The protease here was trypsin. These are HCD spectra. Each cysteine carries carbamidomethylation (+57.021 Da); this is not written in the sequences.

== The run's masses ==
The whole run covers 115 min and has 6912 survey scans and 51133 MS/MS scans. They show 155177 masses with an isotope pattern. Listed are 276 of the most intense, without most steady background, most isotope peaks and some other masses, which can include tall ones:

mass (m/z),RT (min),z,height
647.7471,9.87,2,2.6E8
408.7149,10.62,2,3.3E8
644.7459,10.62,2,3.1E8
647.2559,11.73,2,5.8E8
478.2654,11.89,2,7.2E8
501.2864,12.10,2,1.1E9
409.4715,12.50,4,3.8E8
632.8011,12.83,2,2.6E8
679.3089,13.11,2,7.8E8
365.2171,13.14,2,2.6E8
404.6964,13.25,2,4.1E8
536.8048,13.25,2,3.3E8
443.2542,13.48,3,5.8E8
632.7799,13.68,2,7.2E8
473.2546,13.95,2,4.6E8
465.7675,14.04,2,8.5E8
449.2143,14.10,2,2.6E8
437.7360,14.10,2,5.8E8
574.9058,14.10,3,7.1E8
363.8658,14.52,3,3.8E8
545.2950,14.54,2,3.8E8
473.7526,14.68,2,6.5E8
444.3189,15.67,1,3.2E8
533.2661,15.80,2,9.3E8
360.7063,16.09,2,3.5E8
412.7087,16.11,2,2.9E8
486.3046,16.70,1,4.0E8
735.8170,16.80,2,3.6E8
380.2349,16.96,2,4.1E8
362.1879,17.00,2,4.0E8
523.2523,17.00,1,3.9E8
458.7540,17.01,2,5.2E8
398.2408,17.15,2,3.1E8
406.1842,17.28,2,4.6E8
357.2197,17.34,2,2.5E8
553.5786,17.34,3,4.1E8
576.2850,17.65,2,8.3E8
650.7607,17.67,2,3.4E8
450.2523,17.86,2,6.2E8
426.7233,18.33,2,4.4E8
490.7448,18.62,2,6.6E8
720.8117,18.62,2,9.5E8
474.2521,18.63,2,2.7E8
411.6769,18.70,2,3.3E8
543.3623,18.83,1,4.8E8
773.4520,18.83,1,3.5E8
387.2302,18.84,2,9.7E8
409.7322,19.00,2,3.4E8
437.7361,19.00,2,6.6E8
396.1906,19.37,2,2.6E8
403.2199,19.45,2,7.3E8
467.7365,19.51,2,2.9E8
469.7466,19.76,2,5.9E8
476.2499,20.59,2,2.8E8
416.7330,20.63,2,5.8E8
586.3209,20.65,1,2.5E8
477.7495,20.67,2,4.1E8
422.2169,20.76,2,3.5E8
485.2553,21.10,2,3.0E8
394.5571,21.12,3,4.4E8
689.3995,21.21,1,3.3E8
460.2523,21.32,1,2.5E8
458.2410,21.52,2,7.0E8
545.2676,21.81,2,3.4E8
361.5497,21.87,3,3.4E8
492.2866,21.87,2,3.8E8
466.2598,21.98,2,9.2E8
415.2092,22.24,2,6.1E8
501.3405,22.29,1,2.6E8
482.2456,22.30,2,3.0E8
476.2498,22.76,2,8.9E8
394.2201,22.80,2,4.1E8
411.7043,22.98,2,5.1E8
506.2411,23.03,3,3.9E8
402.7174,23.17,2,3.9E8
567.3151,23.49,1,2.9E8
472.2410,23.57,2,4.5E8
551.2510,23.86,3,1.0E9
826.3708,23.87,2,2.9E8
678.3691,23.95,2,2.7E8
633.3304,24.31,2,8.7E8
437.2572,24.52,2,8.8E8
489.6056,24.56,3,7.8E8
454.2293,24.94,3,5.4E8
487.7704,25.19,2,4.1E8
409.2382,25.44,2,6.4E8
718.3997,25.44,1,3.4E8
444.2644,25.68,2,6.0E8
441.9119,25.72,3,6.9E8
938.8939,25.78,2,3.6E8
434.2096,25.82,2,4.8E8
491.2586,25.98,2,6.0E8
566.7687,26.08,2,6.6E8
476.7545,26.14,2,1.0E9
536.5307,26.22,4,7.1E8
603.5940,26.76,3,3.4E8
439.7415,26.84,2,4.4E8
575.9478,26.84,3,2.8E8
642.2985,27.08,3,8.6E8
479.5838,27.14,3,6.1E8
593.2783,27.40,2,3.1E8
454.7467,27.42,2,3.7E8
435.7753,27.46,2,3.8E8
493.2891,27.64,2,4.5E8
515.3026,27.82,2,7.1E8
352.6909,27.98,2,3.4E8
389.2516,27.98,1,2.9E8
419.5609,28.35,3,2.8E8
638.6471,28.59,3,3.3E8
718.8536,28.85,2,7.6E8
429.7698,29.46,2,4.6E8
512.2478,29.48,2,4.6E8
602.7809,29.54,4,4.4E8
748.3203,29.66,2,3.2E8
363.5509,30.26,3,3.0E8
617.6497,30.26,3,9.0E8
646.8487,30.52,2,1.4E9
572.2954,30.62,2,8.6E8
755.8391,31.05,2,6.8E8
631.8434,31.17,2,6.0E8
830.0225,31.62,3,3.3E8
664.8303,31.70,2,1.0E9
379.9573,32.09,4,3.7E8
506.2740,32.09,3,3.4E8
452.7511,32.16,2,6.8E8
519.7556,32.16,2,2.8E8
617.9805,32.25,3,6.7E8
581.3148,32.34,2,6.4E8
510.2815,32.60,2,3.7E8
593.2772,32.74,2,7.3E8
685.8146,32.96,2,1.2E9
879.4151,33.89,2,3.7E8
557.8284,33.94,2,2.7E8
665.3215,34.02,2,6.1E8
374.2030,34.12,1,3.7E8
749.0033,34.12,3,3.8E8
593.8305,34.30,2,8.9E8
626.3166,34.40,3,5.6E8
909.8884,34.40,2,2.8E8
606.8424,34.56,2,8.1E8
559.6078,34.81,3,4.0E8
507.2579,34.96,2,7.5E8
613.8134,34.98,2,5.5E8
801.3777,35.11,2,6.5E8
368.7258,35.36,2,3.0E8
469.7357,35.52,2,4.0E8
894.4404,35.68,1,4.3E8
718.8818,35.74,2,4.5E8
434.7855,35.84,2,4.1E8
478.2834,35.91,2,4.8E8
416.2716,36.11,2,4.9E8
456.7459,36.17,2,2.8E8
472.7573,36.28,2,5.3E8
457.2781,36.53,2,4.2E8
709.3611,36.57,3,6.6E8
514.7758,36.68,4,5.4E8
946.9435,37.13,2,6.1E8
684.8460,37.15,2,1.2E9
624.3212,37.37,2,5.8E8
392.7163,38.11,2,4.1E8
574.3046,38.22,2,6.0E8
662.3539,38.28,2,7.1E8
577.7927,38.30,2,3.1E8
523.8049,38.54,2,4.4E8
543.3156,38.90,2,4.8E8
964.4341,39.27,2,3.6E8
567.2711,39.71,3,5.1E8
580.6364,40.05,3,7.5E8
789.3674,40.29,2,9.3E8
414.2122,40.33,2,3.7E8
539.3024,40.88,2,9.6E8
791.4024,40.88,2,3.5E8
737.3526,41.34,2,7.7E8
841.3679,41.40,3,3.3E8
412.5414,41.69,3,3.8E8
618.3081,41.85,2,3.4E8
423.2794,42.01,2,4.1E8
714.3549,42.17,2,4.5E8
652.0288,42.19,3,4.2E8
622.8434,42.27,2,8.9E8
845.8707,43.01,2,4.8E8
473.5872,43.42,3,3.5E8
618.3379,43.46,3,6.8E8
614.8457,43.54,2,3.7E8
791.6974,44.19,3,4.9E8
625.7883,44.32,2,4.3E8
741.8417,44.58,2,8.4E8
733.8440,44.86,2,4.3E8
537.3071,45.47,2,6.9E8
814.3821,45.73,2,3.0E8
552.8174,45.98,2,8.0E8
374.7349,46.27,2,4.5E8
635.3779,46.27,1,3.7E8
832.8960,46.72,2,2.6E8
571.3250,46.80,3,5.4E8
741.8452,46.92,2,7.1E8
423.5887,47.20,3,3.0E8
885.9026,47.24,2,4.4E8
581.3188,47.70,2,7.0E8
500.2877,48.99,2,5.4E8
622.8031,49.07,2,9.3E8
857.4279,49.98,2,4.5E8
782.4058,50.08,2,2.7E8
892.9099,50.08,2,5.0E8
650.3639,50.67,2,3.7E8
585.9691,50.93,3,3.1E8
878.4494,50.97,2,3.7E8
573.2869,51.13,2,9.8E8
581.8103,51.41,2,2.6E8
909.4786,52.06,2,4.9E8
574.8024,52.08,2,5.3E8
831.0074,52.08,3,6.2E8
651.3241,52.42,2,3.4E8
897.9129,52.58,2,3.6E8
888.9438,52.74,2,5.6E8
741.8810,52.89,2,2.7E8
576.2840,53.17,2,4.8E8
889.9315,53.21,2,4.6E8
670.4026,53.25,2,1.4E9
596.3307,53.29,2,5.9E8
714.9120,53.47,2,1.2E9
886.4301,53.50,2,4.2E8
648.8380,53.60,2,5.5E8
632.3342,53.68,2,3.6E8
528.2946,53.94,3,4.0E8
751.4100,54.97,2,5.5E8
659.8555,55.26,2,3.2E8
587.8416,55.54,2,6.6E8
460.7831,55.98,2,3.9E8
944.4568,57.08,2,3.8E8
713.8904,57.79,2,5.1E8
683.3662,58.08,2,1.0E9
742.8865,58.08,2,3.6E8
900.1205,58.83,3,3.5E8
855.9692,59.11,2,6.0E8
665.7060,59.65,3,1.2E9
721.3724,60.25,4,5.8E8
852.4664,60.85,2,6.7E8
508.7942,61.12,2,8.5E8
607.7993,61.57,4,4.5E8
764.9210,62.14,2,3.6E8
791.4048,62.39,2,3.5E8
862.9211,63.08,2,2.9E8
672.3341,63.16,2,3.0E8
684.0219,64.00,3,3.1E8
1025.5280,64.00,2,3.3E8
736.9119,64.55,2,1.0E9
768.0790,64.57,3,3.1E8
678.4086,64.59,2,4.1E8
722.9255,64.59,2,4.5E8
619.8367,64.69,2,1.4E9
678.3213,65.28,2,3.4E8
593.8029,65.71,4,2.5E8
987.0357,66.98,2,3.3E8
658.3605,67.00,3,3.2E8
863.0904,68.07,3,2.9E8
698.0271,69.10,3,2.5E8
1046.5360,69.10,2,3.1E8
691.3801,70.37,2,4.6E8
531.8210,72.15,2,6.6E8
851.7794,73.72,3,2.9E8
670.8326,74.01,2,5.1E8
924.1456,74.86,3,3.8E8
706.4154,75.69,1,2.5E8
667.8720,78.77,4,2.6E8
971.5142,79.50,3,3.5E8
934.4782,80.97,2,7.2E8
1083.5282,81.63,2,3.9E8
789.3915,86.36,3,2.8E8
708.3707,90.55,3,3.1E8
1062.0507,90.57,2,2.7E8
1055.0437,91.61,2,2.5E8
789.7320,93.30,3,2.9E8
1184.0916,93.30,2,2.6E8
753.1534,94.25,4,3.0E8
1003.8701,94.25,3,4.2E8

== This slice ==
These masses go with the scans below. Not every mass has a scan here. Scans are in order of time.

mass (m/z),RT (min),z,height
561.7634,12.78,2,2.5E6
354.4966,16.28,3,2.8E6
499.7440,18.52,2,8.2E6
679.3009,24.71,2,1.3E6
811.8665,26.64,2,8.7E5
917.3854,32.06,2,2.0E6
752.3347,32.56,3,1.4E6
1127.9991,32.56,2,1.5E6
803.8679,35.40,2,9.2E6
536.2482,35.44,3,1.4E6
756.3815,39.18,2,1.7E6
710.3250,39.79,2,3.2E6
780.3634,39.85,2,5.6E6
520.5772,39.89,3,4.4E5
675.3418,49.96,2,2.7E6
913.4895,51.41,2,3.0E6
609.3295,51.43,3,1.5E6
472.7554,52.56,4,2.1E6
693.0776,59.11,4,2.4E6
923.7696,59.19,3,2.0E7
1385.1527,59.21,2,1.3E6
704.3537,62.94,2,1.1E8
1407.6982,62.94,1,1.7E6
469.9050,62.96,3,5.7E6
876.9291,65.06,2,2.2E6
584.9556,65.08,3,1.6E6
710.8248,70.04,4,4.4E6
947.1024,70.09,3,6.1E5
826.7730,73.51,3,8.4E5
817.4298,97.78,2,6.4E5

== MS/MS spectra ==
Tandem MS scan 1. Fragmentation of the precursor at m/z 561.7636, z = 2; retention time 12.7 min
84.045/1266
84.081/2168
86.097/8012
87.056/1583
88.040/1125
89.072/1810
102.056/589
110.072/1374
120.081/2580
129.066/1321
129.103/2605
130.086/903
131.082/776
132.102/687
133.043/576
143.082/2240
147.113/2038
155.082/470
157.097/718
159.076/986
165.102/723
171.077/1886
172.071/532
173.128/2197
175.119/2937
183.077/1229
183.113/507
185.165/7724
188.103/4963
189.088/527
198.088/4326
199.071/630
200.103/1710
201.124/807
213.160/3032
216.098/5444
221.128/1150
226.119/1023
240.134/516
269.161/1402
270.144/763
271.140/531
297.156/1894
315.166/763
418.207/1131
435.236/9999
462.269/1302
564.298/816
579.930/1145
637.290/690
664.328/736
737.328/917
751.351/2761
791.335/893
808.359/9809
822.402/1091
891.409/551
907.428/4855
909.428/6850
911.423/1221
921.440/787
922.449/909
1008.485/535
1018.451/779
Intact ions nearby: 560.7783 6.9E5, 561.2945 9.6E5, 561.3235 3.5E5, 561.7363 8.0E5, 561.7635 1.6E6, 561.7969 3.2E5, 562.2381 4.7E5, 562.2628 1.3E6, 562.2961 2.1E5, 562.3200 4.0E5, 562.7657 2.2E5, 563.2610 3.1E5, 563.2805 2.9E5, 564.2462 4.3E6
Identified fragments: {"y1 +R": 175.119, "y3 +PY": 435.236, "y5 +SD": 637.290, "y7 +GN": 808.359, "y8 +V": 907.428, "b2 +NT": 216.098, "b3 +V": 315.166, "y3-NH3": 418.207, "y7-NH3": 791.335, "b2-H2O": 198.088, "b2-NH3": 199.071, "b3-H2O": 297.156, "a1": 87.056, "a2": 188.103, "internal VG-CO": 129.103, "internal VG": 157.097, "internal GN": 172.071, "internal TV-CO": 173.128, "internal TV-H2O": 183.113, "internal TV": 201.124, "internal VGN": 271.140, "Imm-D": 88.040}
Peptide candidates:
1. NTVGNSDPYR - 99%

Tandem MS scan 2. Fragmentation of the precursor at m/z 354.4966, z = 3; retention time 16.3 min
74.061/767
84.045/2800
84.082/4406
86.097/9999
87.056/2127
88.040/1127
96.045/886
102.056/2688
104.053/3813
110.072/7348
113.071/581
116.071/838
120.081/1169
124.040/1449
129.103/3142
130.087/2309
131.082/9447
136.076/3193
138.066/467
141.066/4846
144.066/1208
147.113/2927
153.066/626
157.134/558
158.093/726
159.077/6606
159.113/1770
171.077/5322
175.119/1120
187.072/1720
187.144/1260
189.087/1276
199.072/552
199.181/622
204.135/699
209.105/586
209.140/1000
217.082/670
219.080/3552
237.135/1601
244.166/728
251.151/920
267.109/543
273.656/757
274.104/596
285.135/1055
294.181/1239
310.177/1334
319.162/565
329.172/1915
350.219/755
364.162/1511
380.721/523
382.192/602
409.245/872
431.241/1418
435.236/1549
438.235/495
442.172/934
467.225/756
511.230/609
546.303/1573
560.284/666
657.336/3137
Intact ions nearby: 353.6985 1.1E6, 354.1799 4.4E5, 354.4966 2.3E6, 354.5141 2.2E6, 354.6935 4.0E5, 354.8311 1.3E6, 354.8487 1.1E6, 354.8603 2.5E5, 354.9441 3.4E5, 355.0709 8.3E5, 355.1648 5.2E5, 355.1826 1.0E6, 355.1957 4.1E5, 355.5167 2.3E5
Identified fragments: {"y1 +K": 147.113, "y1 2+": 74.061, "y2 +F": 294.181, "y3 +H": 431.241, "y4 +E": 560.284, "y5 +P": 657.336, "y5 2+": 329.172, "b2 +SA": 159.077, "b3 +D": 274.104, "y1-H2O": 129.103, "y1-NH3": 130.087, "b2-H2O": 141.066, "a2": 131.082, "internal PEH": 364.162, "internal PEHF": 511.230, "Imm-E-H2O": 84.045, "Imm-K-NH3": 84.082, "Imm-D": 88.040, "Imm-E": 102.056, "Imm-M": 104.053, "Imm-H": 110.072, "Imm-F": 120.081}
Peptide candidates:
1. SADMPEHFK - 99%

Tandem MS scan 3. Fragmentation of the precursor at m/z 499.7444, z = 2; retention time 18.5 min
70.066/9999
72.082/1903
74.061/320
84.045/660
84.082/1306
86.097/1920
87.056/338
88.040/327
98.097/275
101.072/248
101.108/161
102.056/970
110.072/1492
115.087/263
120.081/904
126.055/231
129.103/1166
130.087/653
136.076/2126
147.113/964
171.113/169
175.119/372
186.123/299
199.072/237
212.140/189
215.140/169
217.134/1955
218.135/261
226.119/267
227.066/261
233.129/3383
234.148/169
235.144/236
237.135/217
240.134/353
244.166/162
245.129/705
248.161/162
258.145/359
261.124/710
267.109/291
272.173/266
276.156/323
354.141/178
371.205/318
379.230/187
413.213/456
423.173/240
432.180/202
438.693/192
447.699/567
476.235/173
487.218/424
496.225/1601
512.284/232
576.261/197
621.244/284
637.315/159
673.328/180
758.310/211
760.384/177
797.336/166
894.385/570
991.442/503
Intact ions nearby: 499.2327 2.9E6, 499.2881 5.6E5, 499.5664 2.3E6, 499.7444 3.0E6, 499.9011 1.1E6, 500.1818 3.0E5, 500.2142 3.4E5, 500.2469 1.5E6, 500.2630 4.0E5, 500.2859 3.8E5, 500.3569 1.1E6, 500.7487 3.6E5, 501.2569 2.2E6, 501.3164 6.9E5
Identified fragments: {"y1 +K": 147.113, "y2 +E": 276.156, "y3 +H": 413.213, "y4 +V": 512.284, "y1-H2O": 129.103, "y1-NH3": 130.087, "y2-H2O": 258.145, "b2-H2O": 227.066, "a1": 102.056, "Imm-V": 72.082, "Imm-E-H2O": 84.045, "Imm-K-NH3": 84.082, "Imm-L/I": 86.097, "Imm-D": 88.040, "Imm-K": 101.108, "Imm-H": 110.072}
Peptide candidates:
1. EDELVHEK - 70%
2. another sequence or form - 30%

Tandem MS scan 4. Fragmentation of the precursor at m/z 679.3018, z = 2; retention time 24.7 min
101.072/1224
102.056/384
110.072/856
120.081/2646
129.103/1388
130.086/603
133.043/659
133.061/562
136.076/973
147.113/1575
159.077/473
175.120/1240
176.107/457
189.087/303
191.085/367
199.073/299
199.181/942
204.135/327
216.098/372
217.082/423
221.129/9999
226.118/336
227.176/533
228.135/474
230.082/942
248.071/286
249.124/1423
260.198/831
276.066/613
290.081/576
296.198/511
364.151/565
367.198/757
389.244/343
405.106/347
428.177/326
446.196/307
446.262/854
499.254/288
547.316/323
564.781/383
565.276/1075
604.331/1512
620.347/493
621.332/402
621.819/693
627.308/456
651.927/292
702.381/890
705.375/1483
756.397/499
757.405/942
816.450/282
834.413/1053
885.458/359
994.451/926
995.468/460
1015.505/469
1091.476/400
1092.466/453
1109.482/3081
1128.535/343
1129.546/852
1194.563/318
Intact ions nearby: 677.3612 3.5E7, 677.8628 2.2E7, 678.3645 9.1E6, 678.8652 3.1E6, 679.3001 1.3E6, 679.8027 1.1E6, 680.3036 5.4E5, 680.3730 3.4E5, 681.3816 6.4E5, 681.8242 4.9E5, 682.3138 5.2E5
Identified fragments: {"y1 +K": 147.113, "y2 +I": 260.198, "y3 +E": 389.244, "y4 +G": 446.262, "y5 +T": 547.316, "y6 +G": 604.331, "y7 +T": 705.375, "y8 +E": 834.413, "y9 +C": 994.451, "y10 +D": 1109.482, "b2 +TF": 249.124, "b3 +D": 364.151, "y1-H2O": 129.103, "y1-NH3": 130.086, "y10-H2O": 1091.476, "y10-NH3": 1092.466, "a2": 221.129, "internal TG": 159.077, "internal GTG": 216.098, "internal DC-CO": 248.071, "internal DC": 276.066, "internal CE": 290.081, "internal DCE": 405.106, "Imm-E": 102.056, "Imm-F": 120.081, "Imm-C(cam)": 133.043}
Peptide candidates:
1. TFDCETGTGEIK - 99%

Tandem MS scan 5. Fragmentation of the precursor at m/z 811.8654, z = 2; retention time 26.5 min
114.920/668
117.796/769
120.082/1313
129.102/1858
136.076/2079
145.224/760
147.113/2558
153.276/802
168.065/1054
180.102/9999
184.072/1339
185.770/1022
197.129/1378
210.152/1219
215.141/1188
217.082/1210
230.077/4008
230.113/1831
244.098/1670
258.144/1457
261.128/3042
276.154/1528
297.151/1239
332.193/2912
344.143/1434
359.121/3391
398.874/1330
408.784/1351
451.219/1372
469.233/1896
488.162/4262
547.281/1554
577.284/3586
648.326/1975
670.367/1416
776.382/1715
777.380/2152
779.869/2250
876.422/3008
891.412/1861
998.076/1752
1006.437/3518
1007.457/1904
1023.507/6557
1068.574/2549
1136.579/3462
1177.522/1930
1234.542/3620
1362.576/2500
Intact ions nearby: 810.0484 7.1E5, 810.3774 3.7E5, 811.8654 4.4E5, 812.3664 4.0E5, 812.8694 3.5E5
Identified fragments: {"y1 +K": 147.113, "y2 +E": 276.154, "y5 +SDV": 577.284, "y7 +AQ": 776.382, "y8 +D": 891.412, "y9 +D": 1006.437, "y11 +DL": 1234.542, "b2 +LM[Oxidation]": 261.128, "y1-H2O": 129.102, "y2-H2O": 258.144, "b2-CH4SO": 197.129, "p-CH4SO 2+": 779.869}
Peptide candidates:
1. LM[Oxidation]QDLDDAQSDVEK - 99%
Probably co-isolated: NDEELFNNTSQANK/2 at m/z 812.37, with b2 230.077, y3 332.193, b3 359.121, b4 488.162, y5 547.281, y8 876.422, y10 1136.579

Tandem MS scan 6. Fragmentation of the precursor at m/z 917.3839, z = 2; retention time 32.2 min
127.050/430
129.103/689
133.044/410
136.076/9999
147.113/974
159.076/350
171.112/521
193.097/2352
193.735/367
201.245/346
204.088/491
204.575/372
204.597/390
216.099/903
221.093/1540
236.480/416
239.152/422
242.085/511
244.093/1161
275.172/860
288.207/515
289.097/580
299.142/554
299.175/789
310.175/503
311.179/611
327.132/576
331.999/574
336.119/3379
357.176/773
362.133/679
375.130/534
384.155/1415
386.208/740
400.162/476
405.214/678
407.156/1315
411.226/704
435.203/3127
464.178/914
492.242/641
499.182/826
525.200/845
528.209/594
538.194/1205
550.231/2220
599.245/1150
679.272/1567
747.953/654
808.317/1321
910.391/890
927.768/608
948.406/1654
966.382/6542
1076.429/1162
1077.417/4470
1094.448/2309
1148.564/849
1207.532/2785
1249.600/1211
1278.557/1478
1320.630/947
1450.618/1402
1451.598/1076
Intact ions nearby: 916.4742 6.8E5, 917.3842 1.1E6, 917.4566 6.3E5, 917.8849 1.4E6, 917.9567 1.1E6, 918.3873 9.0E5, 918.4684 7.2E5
Identified fragments: {"y1 +K": 147.113, "y2 +Q": 275.172, "y3 +C": 435.203, "y4 +D": 550.231, "y5 +E": 679.272, "y6 +E": 808.317, "y8 +GT": 966.382, "y9 +Q": 1094.448, "y10 +L": 1207.532, "y11 +A": 1278.557, "y13 +GD": 1450.618, "b2 +GY": 221.093, "b3 +Y": 384.155, "y1-H2O": 129.103, "y9-H2O": 1076.429, "y9-NH3": 1077.417, "b5-H2O": 538.194, "a2": 193.097, "internal GT": 159.076, "internal GDA": 244.093, "internal CQ": 289.097, "internal YY-CO": 299.142, "internal YY": 327.132, "internal YGD": 336.119, "internal GDAL": 357.176, "internal YGDA": 407.156, "internal YYGD": 499.182, "Imm-C(cam)": 133.044, "Imm-Y": 136.076}
Peptide candidates:
1. GYYGDALQGTEEDCQK - 99%

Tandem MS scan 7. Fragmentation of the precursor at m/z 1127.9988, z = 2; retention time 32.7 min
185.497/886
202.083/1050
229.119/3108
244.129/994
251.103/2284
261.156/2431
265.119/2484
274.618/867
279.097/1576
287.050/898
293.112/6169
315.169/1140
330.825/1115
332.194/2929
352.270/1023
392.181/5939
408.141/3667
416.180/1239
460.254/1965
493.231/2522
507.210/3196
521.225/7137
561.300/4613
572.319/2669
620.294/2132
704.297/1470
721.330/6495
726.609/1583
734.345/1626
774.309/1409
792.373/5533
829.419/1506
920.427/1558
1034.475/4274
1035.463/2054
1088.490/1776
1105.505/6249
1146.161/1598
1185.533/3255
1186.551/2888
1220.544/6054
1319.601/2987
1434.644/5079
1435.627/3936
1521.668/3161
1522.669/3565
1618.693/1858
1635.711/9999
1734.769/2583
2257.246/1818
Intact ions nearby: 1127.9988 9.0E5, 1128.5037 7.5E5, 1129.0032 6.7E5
Identified fragments: {"y2 +NK": 261.156, "y3 +A": 332.194, "y4 +Q": 460.254, "y5 +T": 561.300, "y6 +C": 721.330, "y7 +A": 792.373, "y8 +Q": 920.427, "y9 +N": 1034.475, "y10 +A": 1105.505, "y11 +D": 1220.544, "y12 +V": 1319.601, "y13 +D": 1434.644, "y14 +S": 1521.668, "y15 +N": 1635.711, "y16 +V": 1734.769, "b2 +LD": 229.119, "b3 +Y": 392.181, "b4 +E": 521.225, "b5 +V": 620.294, "b6 +N": 734.345, "b9 +SDV": 1035.463, "y2-NH3": 244.129, "y3-NH3": 315.169, "y6-NH3": 704.297, "y10-NH3": 1088.490, "y15-NH3": 1618.693, "a4": 493.231, "internal NS": 202.083, "internal DY-CO": 251.103, "internal YE-CO": 265.119, "internal DY": 279.097, "internal YE": 293.112, "internal DYE": 408.141, "internal VNSD": 416.180, "internal DYEV": 507.210, "y14 iso1": 1522.669}
Peptide candidates:
1. LDYEVNSDVDANQACTQANK - 99%

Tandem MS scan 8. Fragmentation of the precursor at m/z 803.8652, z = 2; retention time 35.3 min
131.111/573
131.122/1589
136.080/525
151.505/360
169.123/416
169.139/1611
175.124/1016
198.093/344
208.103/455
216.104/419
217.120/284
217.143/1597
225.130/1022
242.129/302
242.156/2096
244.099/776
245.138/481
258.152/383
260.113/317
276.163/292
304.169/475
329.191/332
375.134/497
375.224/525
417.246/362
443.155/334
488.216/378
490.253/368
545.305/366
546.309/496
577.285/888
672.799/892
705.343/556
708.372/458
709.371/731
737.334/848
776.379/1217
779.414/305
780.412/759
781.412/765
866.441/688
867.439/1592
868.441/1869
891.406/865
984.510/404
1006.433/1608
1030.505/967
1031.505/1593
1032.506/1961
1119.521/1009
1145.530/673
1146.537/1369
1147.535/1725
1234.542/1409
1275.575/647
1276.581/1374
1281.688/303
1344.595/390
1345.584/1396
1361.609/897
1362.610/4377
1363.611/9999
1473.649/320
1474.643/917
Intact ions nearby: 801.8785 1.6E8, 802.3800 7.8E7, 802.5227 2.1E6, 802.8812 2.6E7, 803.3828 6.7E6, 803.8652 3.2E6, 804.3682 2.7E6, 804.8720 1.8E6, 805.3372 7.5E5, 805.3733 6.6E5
Relative to scan 5, this peptide measures about 16.00 Da lighter. Recurring here: scan 5's y5, y7, y8, y9 and y11.
Identified fragments: {"y3 +VEK": 375.224, "y4 +D": 490.253, "y5 +S": 577.285, "y6 +Q": 705.343, "y7 +A": 776.379, "y8 +D": 891.406, "y9 +D": 1006.433, "y10 +L": 1119.521, "y11 +D": 1234.542, "y12 +Q": 1362.610, "b4": 488.216, "y12-H2O": 1344.595, "y12-NH3": 1345.584, "y12-H2O 2+": 672.799, "internal MQD": 375.134}
Peptide candidates:
1. LMQDLDDAQSDVEK - 99%

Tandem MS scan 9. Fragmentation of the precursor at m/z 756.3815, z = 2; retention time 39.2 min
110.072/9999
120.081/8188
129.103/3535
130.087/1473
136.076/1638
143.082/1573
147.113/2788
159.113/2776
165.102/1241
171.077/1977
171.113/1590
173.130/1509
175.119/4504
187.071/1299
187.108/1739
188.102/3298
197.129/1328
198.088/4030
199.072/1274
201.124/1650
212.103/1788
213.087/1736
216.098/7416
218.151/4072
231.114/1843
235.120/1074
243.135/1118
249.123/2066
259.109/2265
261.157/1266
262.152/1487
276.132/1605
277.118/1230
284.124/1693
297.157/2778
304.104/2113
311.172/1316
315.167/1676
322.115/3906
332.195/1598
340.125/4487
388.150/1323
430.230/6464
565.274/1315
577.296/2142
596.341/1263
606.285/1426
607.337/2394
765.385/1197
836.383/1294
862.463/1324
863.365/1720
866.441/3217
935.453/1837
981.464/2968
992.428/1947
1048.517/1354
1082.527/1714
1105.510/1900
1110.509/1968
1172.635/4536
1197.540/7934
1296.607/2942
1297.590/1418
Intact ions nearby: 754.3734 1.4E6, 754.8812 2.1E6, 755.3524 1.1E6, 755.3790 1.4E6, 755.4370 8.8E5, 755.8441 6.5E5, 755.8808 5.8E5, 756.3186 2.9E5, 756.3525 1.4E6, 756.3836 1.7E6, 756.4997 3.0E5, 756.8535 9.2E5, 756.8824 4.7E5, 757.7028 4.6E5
Identified fragments: {"y1 +K": 147.113, "y2 +A": 218.151, "y4 +PD": 430.230, "y5 +F": 577.296, "y8 +SVV": 862.463, "y11 +PNV": 1172.635, "b3 +DSH": 340.125, "b8": 836.383, "b9 +V": 935.453, "b10 +F": 1082.527, "y1-H2O": 129.103, "y1-NH3": 130.087, "y2-NH3": 201.124, "y3-H2O": 315.167, "b3-H2O": 322.115, "internal PDA": 284.124, "internal PNV": 311.172, "internal PNVSVV": 596.341, "Imm-H": 110.072, "Imm-F": 120.081}
Peptide candidates:
1. DSHPNVSVVFPDAK - 99%

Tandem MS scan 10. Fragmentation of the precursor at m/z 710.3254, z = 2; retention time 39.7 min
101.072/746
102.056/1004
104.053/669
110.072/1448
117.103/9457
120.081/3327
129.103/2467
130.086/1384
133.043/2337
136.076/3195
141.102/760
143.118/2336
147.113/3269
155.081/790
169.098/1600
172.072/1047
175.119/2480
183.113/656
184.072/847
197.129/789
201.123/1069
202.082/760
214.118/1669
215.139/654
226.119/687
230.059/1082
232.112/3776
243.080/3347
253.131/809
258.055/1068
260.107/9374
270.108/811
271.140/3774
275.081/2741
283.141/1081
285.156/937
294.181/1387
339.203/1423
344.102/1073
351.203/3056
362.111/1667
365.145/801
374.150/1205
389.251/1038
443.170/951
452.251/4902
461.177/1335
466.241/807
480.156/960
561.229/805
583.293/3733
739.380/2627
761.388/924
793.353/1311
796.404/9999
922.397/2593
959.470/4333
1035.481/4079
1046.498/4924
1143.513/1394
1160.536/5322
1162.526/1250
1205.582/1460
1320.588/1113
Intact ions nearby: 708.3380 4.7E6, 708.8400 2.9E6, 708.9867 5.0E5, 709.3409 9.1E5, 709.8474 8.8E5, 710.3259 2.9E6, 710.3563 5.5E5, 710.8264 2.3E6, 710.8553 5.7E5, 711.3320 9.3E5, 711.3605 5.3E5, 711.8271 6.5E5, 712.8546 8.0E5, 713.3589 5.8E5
Identified fragments: {"y1 +K": 147.113, "y2 +F": 294.181, "y3 +G": 351.203, "y4 +T": 452.251, "y5 +M": 583.293, "y7 +GV": 739.380, "y8 +G": 796.404, "y9 +Y": 959.470, "y10 +S": 1046.498, "y11 +N": 1160.536, "b2 +VC": 260.107, "b3 +N": 374.150, "b4 +S": 461.177, "y1-H2O": 129.103, "y1-NH3": 130.086, "y11-NH3": 1143.513, "b4-H2O": 443.170, "a2": 232.112, "internal NS-H2O": 184.072, "internal NS": 202.082, "internal GGV": 214.118, "internal CN": 275.081, "internal CNS-H2O": 344.102, "internal CNS": 362.111, "internal NSY": 365.145, "Imm-M": 104.053, "Imm-F": 120.081, "Imm-C(cam)": 133.043, "Imm-Y": 136.076}
Peptide candidates:
1. VCNSYGGVMTGFK - 99%

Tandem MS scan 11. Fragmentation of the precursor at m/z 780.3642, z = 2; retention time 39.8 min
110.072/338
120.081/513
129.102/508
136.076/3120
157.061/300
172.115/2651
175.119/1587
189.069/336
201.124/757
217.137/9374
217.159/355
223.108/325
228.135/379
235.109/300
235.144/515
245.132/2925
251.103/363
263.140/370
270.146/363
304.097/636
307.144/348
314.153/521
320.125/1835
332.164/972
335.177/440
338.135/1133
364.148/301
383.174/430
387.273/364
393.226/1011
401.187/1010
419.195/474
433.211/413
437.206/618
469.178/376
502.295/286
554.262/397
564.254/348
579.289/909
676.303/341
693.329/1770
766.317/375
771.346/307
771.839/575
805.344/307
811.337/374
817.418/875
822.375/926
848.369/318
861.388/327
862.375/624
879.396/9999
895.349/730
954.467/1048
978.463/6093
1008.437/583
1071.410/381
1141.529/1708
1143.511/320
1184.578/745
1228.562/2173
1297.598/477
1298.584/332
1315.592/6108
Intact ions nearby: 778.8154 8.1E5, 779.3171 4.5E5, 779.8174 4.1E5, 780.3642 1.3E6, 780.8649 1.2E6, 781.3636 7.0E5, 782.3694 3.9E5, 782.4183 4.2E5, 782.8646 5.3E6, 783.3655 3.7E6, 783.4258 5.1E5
Identified fragments: {"y1 +R": 175.119, "y3 +FA": 393.226, "y5 +GE": 579.289, "y6 +N": 693.329, "y7 +E": 822.375, "y8 +G": 879.396, "y9 +V": 978.463, "y10 +Y": 1141.529, "y11 +S": 1228.562, "y12 +S": 1315.592, "b2 +MI": 245.132, "b3 +S": 332.164, "b4 +S": 419.195, "y6-NH3": 676.303, "y7-NH3": 805.344, "y8-H2O": 861.388, "y8-NH3": 862.375, "b3-H2O": 314.153, "b4-H2O": 401.187, "b5-H2O": 564.254, "a2": 217.137, "internal IS": 201.124, "internal SY-CO": 223.108, "internal YV-CO": 235.144, "internal SY": 251.103, "internal YV": 263.140, "internal SSY-H2O": 320.125, "internal SSY": 338.135, "internal SSYV": 437.206, "Imm-F": 120.081, "Imm-Y": 136.076}
Peptide candidates:
1. MISSYVGENGEFAR - 99%

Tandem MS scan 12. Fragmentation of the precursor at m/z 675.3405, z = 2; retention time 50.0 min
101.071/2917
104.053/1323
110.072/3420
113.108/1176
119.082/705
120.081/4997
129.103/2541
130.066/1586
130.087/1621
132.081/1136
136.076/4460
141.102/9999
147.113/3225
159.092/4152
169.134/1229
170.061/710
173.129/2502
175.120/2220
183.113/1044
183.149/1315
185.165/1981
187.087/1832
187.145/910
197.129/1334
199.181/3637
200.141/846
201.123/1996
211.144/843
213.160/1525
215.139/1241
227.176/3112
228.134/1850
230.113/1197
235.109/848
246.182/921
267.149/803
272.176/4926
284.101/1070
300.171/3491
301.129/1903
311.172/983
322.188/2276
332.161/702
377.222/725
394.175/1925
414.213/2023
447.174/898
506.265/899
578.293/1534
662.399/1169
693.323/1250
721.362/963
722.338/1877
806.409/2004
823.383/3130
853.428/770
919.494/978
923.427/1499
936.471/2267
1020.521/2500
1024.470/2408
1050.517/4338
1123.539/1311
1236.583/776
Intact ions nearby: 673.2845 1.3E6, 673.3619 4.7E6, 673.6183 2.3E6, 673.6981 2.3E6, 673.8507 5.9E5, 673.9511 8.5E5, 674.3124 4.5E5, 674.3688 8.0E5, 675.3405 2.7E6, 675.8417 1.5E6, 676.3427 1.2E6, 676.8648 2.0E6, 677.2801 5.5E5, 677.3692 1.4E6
Identified fragments: {"y1 +K": 147.113, "y2 +V": 246.182, "y3 +M": 377.222, "y4 +E": 506.265, "y6 +SE": 722.338, "y7 +T": 823.383, "y8 +L": 936.471, "y9 +N": 1050.517, "y10 +W": 1236.583, "b2 +IW": 300.171, "b3 +N": 414.213, "y1-H2O": 129.103, "y1-NH3": 130.087, "a2": 272.176, "internal TSEE": 447.174, "Imm-M": 104.053, "Imm-W": 159.092}
Peptide candidates:
1. IWNLTSEEMVK - 90%
Probably co-isolated: VTQTLLDAISCK/2 at m/z 674.86, with b2 201.123, y3 394.175, y5 578.293, y6 693.323, y7 806.409, y8 919.494

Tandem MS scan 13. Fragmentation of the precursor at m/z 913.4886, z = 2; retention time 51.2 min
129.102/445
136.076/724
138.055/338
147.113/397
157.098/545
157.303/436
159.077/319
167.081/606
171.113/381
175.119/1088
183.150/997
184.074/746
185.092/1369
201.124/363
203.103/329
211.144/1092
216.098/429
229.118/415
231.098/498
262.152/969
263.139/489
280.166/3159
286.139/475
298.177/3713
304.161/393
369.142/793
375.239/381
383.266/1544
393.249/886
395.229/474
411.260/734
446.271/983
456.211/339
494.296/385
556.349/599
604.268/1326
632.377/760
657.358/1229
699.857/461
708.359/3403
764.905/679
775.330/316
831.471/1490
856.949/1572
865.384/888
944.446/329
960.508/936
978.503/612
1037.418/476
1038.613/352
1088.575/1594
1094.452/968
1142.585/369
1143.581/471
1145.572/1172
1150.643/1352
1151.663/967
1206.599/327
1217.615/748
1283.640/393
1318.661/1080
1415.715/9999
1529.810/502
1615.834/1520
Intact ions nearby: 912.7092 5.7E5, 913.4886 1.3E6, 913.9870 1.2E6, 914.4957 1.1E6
Identified fragments: {"y1 +R": 175.119, "y2 +S": 262.152, "y3 +L": 375.239, "y4 +A": 446.271, "y6 +SV": 632.377, "y8 +AQ": 831.471, "y9 +E": 960.508, "y10 +Q": 1088.575, "y11 +E": 1217.615, "y12 +T": 1318.661, "y13 +P": 1415.715, "y13 2+": 708.359, "y14 2+ +L": 764.905, "y15 +S": 1615.834, "y16 2+ +P": 856.949, "b2 +IP": 211.144, "b3 +S": 298.177, "b4 +L": 411.260, "y13-NH3 2+": 699.857, "b3-H2O": 280.166, "b4-H2O": 393.249, "a2": 183.150, "a4": 383.266, "internal PS-CO": 157.098, "internal PS-H2O": 167.081, "internal VA": 171.113, "internal PS": 185.092, "internal SL": 201.124, "internal TE-CO": 203.103, "internal QS": 216.098, "internal TE": 231.098, "internal PSLP": 395.229, "internal PTEQ": 456.211}
Peptide candidates:
1. IPSLPTEQEAQSVALSR - 99%

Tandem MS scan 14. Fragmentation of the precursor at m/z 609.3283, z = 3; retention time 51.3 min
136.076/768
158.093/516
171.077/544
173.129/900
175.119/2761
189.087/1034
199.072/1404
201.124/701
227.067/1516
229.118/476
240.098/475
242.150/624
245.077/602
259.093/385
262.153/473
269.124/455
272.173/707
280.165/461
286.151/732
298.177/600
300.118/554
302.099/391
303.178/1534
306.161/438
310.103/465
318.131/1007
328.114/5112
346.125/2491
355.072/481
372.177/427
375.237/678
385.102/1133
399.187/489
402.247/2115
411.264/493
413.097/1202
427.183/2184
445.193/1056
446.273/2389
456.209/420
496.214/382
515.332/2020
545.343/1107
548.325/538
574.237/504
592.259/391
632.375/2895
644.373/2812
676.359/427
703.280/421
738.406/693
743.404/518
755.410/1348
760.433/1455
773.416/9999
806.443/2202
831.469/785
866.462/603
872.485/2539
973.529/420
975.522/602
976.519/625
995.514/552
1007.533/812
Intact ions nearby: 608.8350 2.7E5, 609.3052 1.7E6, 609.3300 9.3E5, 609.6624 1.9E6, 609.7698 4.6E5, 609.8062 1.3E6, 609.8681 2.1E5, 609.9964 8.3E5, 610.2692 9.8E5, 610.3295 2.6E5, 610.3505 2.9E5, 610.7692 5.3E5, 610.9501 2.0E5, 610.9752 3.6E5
The same neutral mass as scan 13, at another charge and at about the same time. Shared peaks include scan 13's b3, b4, y1, y2, y3, y4, y6 and y8.
Identified fragments: {"y1 +R": 175.119, "y2 +S": 262.153, "y3 +L": 375.237, "y4 +A": 446.273, "y5 +V": 545.343, "y6 +S": 632.375, "y7 +Q": 760.433, "y8 +A": 831.469, "b3 +IPS": 298.177, "b4 +L": 411.264, "b7 +PTE": 738.406, "b8 +Q": 866.462, "b9 +E": 995.514, "y1-NH3": 158.093, "y7-NH3": 743.404, "b3-H2O": 280.165, "internal PTEQ": 456.209}
Peptide candidates:
1. IPSLPTEQEAQSVALSR - 99%

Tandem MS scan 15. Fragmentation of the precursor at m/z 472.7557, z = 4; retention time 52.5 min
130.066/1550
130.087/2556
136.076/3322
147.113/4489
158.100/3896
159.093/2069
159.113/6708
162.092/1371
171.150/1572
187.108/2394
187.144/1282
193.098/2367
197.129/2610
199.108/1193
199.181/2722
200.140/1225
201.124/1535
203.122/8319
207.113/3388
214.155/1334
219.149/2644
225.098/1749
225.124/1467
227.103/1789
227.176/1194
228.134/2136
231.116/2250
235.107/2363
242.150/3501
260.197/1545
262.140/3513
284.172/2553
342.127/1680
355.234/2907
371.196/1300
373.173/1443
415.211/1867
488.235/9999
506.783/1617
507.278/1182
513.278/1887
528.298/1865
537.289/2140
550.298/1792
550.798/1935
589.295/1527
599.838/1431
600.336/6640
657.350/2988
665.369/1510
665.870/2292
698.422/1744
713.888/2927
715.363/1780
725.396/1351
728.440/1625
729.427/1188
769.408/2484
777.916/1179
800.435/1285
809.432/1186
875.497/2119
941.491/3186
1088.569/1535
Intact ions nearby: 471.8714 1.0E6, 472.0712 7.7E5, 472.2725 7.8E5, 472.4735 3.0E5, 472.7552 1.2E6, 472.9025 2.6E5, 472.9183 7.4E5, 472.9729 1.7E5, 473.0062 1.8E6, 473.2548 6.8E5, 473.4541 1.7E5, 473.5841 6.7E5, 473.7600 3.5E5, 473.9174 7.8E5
Identified fragments: {"y1 +K": 147.113, "y2 +L": 260.197, "y5 +PEN": 600.336, "y6 +K": 728.440, "y7 +F": 875.497, "y8 2+ +H": 506.783, "y9 2+ +S": 550.298, "y10 2+ +V": 599.838, "y11 2+ +D": 657.350, "y12 2+ +L": 713.888, "y13 2+ +Q": 777.916, "b2 +FS": 235.107, "y1-NH3": 130.087, "y13-NH3 2+": 769.408, "a2": 207.113, "y9 2+ iso1": 550.798}
Peptide candidates:
1. FSVQLDVSHFKPENLK - 99%

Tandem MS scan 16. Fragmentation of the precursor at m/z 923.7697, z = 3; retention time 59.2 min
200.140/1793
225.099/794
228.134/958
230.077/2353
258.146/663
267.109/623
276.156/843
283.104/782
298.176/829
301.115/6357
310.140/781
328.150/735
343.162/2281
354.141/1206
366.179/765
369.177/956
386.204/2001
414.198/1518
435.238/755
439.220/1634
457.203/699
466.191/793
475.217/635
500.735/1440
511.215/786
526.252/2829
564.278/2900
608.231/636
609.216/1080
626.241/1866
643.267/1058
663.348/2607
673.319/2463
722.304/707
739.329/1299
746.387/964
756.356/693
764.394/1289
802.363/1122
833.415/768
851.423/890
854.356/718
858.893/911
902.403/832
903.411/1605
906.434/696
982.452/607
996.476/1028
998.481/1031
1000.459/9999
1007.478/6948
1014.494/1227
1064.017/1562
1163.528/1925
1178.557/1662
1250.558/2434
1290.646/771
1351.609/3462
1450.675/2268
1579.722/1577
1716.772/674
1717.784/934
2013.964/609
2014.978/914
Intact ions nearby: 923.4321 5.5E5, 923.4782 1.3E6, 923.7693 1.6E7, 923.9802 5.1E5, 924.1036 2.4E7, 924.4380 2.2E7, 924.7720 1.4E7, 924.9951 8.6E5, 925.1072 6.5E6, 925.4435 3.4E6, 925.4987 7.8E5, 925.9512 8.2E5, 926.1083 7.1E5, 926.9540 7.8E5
Identified fragments: {"y2 +EK": 276.156, "y3 +Y": 439.220, "y4 +S": 526.252, "y5 +F": 673.319, "y6 +E": 802.363, "y7 +T": 903.411, "y8 +P": 1000.459, "y8 2+": 500.735, "y9 +Y": 1163.528, "y10 +S": 1250.558, "y11 +T": 1351.609, "y12 +V": 1450.675, "y13 +E": 1579.722, "y14 +H": 1716.772, "y14 2+": 858.893, "y15 2+ +S": 902.403, "y17 +PL": 2013.964, "y17 2+": 1007.478, "y18 2+ +I": 1064.017, "y20 2+ +ND": 1178.557, "b3 +ADN": 301.115, "b4 +L": 414.198, "b6 +ND": 643.267, "b7 +I": 756.356, "y2-H2O": 258.146, "y8-H2O": 982.452, "y17-H2O 2+": 998.481, "b3-H2O": 283.104, "b5-NH3": 511.215, "b6-NH3": 626.241, "b7-NH3": 739.329, "a4": 386.204, "internal NL-CO": 200.140, "internal SH": 225.099, "internal NL": 228.134, "internal DN": 230.077, "internal HE": 267.109, "internal PLS": 298.176, "internal PTE-H2O": 310.140, "internal PTE": 328.150, "internal DNL": 343.162, "internal SHE": 354.141, "internal HEV": 366.179, "internal PLSH": 435.238, "internal DNLN": 457.203, "internal PTEF": 475.217, "internal PLSHE": 564.278, "internal PLSHEV": 663.348, "y14 iso1": 1717.784, "y17 iso1": 2014.978}
Peptide candidates:
1. ADNLNDIPLSHEVTSYPTEFSYEK - 99%

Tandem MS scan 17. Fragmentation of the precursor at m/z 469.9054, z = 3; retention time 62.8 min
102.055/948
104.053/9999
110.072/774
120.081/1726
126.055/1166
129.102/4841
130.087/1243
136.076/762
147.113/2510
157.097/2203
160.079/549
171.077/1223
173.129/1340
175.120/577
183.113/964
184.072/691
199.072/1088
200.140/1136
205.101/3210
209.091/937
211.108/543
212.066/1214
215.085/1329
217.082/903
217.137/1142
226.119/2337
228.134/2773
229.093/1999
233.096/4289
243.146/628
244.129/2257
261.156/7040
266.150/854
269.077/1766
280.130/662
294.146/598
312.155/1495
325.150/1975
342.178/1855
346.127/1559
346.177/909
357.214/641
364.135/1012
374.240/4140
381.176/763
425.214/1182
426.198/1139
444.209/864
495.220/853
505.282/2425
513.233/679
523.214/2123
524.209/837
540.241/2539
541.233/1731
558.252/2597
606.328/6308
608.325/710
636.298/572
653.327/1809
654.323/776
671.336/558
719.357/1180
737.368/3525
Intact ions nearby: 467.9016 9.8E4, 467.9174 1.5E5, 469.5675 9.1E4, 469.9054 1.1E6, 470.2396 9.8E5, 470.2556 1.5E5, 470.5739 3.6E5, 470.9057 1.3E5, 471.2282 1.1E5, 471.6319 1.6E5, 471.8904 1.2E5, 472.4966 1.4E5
Identified fragments: {"y1 +K": 147.113, "y2 +N": 261.156, "y3 +L": 374.240, "y4 +M": 505.282, "y5 +T": 606.328, "y6 +M": 737.368, "b2 +ES": 217.082, "b4 +LN": 444.209, "b5 +N": 558.252, "b6 +L": 671.336, "y1-H2O": 129.102, "y1-NH3": 130.087, "y2-H2O": 243.146, "y2-NH3": 244.129, "y3-NH3": 357.214, "y6-H2O": 719.357, "b2-H2O": 199.072, "b3-H2O": 312.155, "b4-H2O": 426.198, "b5-H2O": 540.241, "b6-H2O": 653.327, "a1": 102.055, "internal LN-CO": 200.140, "internal MT-CO": 205.101, "internal MT-H2O": 215.085, "internal LN": 228.134, "internal NN": 229.093, "internal MT": 233.096, "internal LNN": 342.178, "internal MTM-H2O": 346.127, "internal LMT": 346.177, "internal MTM": 364.135, "Imm-M": 104.053}
Peptide candidates:
1. ESLNNLMTMLNK - 99%

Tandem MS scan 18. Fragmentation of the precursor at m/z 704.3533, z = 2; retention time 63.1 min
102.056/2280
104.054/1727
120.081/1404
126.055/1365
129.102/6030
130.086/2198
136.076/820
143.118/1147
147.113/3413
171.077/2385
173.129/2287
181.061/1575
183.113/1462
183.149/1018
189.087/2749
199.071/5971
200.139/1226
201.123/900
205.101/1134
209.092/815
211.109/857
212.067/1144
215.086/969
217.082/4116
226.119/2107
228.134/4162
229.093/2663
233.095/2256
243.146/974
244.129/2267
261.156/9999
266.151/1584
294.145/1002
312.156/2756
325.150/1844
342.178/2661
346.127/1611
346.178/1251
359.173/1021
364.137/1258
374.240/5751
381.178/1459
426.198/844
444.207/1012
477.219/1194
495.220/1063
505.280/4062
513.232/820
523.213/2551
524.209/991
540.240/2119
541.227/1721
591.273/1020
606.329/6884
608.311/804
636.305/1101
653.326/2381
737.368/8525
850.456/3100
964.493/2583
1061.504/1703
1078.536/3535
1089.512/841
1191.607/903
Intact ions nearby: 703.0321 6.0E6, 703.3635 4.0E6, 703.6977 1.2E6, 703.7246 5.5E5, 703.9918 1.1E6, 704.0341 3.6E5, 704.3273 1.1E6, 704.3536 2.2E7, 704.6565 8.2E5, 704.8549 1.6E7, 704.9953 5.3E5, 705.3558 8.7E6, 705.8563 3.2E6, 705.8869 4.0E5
Same neutral mass as scan 17, in a different charge state and at about the same time. Shared peaks include that scan's b2, b4, y1, y2, y3, y4, y5 and y6.
Identified fragments: {"y1 +K": 147.113, "y2 +N": 261.156, "y3 +L": 374.240, "y4 +M": 505.280, "y5 +T": 606.329, "y6 +M": 737.368, "y7 +L": 850.456, "y8 +N": 964.493, "y9 +N": 1078.536, "b2 +ES": 217.082, "b4 +LN": 444.207, "y1-H2O": 129.102, "y1-NH3": 130.086, "y2-H2O": 243.146, "y2-NH3": 244.129, "y9-NH3": 1061.504, "b2-H2O": 199.071, "b3-H2O": 312.156, "b4-H2O": 426.198, "b5-H2O": 540.240, "b5-NH3": 541.227, "b6-H2O": 653.326, "a1": 102.056, "a2": 189.087, "internal SL-CO": 173.129, "internal SL-H2O": 183.113, "internal LN-CO": 200.139, "internal SL": 201.123, "internal MT-CO": 205.101, "internal MT-H2O": 215.086, "internal LN": 228.134, "internal NN": 229.093, "internal MT": 233.095, "internal LNN": 342.178, "internal MTM-H2O": 346.127, "internal LMT": 346.178, "internal NLM": 359.173, "internal MTM": 364.137, "internal LMTM": 477.219, "Imm-M": 104.054}
Peptide candidates:
1. ESLNNLMTMLNK - 99%

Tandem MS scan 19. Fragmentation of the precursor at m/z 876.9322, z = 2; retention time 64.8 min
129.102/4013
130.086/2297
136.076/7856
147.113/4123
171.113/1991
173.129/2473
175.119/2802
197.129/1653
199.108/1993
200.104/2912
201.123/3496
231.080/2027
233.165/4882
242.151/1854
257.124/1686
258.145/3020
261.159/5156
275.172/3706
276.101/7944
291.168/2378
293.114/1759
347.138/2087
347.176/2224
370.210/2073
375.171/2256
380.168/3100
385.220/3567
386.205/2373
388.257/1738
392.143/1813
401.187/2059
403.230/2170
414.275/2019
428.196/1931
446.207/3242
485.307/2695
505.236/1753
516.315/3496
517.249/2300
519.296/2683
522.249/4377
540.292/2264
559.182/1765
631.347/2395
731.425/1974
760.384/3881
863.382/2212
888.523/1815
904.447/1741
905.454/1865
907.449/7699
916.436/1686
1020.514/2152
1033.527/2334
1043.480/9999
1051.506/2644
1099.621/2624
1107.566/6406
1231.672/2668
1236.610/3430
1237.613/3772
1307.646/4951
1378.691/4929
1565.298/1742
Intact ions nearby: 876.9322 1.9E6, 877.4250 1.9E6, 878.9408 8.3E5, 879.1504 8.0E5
Identified fragments: {"y1 +K": 147.113, "y2 +Q": 275.172, "y3 +Q": 403.230, "y4 +I": 516.315, "y5 +D": 631.347, "y6 +E": 760.384, "y7 +F": 907.449, "y9 +SI": 1107.566, "y10 +E": 1236.610, "y11 +A": 1307.646, "y12 +A": 1378.691, "b3 +SGM": 276.101, "b4 +V": 375.171, "b5 +A": 446.207, "b6 +A": 517.249, "y1-H2O": 129.102, "y1-NH3": 130.086, "y2-NH3": 258.145, "y3-H2O": 385.220, "y3-NH3": 386.205, "b5-H2O": 428.196, "a4": 347.176, "internal VAA": 242.151, "internal IQQ": 370.210, "internal FED": 392.143, "y10 iso1": 1237.613}
Peptide candidates:
1. SGMVAAESIFEDIQQK - 99%

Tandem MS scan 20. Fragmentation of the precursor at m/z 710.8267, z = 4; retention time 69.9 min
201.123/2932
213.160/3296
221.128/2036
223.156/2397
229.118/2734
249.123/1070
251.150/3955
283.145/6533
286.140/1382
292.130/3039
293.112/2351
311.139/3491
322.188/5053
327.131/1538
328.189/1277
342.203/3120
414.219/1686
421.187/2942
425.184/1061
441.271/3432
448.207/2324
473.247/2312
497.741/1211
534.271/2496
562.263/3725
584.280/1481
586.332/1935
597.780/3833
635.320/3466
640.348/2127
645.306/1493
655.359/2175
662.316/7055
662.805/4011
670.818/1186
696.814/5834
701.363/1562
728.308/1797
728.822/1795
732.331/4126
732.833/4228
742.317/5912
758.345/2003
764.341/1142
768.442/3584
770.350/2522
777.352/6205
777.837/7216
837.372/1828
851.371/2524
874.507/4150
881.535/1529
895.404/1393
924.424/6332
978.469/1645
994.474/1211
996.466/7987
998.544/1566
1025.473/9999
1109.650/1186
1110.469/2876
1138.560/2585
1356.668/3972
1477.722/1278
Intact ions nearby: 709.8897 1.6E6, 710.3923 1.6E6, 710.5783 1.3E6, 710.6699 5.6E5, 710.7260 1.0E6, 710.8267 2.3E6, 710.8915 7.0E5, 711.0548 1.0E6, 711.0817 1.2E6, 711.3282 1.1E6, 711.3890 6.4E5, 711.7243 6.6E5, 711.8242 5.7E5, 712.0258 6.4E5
Identified fragments: {"y3 +MDR": 421.187, "y4 +L": 534.271, "y6 +DQ": 777.352, "y7 +F": 924.424, "y8 +T": 1025.473, "y9 +I": 1138.560, "y11 +AF": 1356.668, "b2 +HL": 251.150, "b6": 758.345, "b7 +H": 895.404, "b7 2+": 448.207, "b8 +V": 994.474, "b8 2+": 497.741, "b9 2+ +E": 562.263, "b10 2+ +A": 597.780, "b12 2+ +EC": 742.317, "b13 2+ +A": 777.837, "b14 2+ +F": 851.371, "y5-NH3": 645.306, "a2": 223.156, "internal LS": 201.123, "internal TF-CO": 221.128, "internal VE": 229.118, "internal TF": 249.123, "internal YQ": 292.130, "internal EY": 293.112}
Peptide candidates:
1. HLSEYQHVEAECAFITFDQLMDR with an M+1 precursor - 99%

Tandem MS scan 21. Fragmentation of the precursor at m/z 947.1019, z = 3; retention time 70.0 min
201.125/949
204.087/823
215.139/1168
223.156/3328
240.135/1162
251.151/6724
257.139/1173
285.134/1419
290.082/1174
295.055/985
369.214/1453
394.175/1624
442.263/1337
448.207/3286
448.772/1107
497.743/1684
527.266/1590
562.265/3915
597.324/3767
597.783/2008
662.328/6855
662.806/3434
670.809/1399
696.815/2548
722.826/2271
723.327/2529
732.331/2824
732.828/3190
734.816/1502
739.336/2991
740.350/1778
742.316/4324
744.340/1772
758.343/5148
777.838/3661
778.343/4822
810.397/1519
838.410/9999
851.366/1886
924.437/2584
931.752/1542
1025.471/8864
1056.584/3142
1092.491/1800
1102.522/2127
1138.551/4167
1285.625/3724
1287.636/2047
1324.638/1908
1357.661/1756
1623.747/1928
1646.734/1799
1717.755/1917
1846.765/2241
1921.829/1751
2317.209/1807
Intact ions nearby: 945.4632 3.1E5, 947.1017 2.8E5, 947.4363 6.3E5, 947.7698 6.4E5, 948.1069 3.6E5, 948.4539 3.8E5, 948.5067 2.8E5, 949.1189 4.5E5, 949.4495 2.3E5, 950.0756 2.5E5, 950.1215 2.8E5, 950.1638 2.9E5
Identified fragments: {"y5": 662.328, "y7 +FD": 924.437, "y8 +T": 1025.471, "y9 +I": 1138.551, "y10 +F": 1285.625, "b2 +HL": 251.151, "b6": 758.343, "b7 2+ +H": 448.207, "b8 2+ +V": 497.743, "b9 2+ +E": 562.265, "b10 2+ +A": 597.783, "b12 2+ +EC": 742.316, "b13 2+ +A": 777.838, "b14 2+ +F": 851.366, "b6-H2O": 740.350, "a2": 223.156, "internal LS": 201.125, "internal IT": 215.139, "internal EC": 290.082, "b13 2+ iso1": 778.343}
Peptide candidates:
1. HLSEYQHVEAECAFITFDQLMDR - 99%

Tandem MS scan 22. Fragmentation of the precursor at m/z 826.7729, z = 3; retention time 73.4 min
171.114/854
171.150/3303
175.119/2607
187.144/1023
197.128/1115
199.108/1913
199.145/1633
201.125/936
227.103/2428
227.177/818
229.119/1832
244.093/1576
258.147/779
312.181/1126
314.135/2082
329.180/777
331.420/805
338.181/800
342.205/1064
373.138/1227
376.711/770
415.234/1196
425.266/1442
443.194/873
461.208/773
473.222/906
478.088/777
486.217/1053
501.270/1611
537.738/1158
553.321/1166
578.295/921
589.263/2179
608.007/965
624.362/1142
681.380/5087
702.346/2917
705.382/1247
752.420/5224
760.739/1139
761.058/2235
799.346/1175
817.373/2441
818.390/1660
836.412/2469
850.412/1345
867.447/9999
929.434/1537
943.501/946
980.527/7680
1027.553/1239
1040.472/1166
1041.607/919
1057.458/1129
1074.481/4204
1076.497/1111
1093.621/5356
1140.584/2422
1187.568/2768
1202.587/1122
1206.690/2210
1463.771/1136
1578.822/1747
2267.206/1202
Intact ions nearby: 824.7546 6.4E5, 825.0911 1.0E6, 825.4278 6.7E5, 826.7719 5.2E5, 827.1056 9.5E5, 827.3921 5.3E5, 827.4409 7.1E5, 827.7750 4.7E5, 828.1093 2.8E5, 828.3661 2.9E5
Identified fragments: {"y1 +R": 175.119, "y2 +H": 312.181, "y3 +L": 425.266, "y4 +Q": 553.321, "y5 +A": 624.362, "y6 +G": 681.380, "y7 +A": 752.420, "y7 2+": 376.711, "y8 +D": 867.447, "y9 +L": 980.527, "y10 +L": 1093.621, "y11 +I": 1206.690, "y13 +QE": 1463.771, "y14 +D": 1578.822, "y18 2+": 1027.553, "y20 2+ +PE": 1140.584, "b2 +VV": 199.145, "y8-NH3": 850.412, "a2": 171.150, "internal VP": 197.128, "internal PE-CO": 199.108, "internal LD-CO": 201.125, "internal PE": 227.103, "internal IL": 227.177, "internal LD": 229.119, "internal DQ": 244.093, "internal PES": 314.135, "internal LLD": 342.205, "internal DQE": 373.138, "internal PESF": 461.208, "internal PESFQ": 589.263, "internal PESFQL": 702.346}
Peptide candidates:
1. VVPESFQLDQEILLDAGAQLHR - 99%

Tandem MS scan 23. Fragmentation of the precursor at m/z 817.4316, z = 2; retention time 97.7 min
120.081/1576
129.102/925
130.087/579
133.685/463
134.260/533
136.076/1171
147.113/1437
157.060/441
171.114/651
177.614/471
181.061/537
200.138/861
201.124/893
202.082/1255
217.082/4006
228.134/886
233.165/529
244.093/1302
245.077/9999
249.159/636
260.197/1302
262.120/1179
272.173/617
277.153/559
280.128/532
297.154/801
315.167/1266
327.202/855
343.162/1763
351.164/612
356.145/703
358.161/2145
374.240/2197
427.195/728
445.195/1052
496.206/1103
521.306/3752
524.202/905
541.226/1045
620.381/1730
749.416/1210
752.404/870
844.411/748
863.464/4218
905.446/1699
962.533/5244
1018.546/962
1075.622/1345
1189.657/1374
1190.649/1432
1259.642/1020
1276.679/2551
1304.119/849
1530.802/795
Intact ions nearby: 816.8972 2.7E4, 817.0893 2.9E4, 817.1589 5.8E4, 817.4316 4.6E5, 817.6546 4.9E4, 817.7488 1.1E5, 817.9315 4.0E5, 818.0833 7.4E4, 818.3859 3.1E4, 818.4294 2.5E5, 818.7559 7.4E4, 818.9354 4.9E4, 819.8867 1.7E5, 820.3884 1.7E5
Identified fragments: {"y1 +K": 147.113, "y2 +L": 260.197, "y3 +N": 374.240, "y4 +F": 521.306, "y5 +V": 620.381, "y6 +E": 749.416, "y7 +N": 863.464, "y8 +V": 962.533, "y9 +L": 1075.622, "y10 +N": 1189.657, "y11 +S": 1276.679, "b2 +DE": 245.077, "b3 +L": 358.161, "b4 +S": 445.195, "y1-H2O": 129.102, "y1-NH3": 130.087, "b5-H2O": 541.226, "a2": 217.082, "internal NL-CO": 200.138, "internal LS": 201.124, "internal SN": 202.082, "internal NL": 228.134, "internal NE": 244.093, "internal FN": 262.120, "internal LSN-H2O": 297.154, "internal LSN": 315.167, "internal NLV": 327.202, "internal VNE": 343.162, "Imm-F": 120.081}
Peptide candidates:
1. DELSNLVNEVFNLK - 99%

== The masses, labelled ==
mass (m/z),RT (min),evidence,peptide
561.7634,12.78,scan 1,NTVGNSDPYR
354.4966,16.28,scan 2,SADMPEHFK
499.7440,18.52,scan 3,EDELVHEK (uncertain)
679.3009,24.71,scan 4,TFDCETGTGEIK
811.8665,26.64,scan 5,LM[Oxidation]QDLDDAQSDVEK
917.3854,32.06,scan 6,GYYGDALQGTEEDCQK
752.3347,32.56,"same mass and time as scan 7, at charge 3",LDYEVNSDVDANQACTQANK
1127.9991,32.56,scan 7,LDYEVNSDVDANQACTQANK
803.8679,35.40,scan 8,LMQDLDDAQSDVEK
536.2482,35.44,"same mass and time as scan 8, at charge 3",LMQDLDDAQSDVEK
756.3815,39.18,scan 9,DSHPNVSVVFPDAK
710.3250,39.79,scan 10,VCNSYGGVMTGFK
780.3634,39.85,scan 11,MISSYVGENGEFAR
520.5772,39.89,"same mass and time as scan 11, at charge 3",MISSYVGENGEFAR
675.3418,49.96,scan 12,IWNLTSEEMVK
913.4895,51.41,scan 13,IPSLPTEQEAQSVALSR
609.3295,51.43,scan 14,IPSLPTEQEAQSVALSR
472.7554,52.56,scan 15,FSVQLDVSHFKPENLK
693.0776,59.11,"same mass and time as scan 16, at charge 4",ADNLNDIPLSHEVTSYPTEFSYEK
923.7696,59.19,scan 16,ADNLNDIPLSHEVTSYPTEFSYEK
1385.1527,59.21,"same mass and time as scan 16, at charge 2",ADNLNDIPLSHEVTSYPTEFSYEK
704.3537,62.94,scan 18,ESLNNLMTMLNK
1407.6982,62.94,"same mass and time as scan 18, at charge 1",ESLNNLMTMLNK
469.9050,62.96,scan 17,ESLNNLMTMLNK
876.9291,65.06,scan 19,SGMVAAESIFEDIQQK
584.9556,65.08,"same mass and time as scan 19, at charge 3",SGMVAAESIFEDIQQK
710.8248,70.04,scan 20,HLSEYQHVEAECAFITFDQLMDR with an M+1 precursor
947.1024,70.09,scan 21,HLSEYQHVEAECAFITFDQLMDR
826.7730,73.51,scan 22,VVPESFQLDQEILLDAGAQLHR
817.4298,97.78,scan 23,DELSNLVNEVFNLK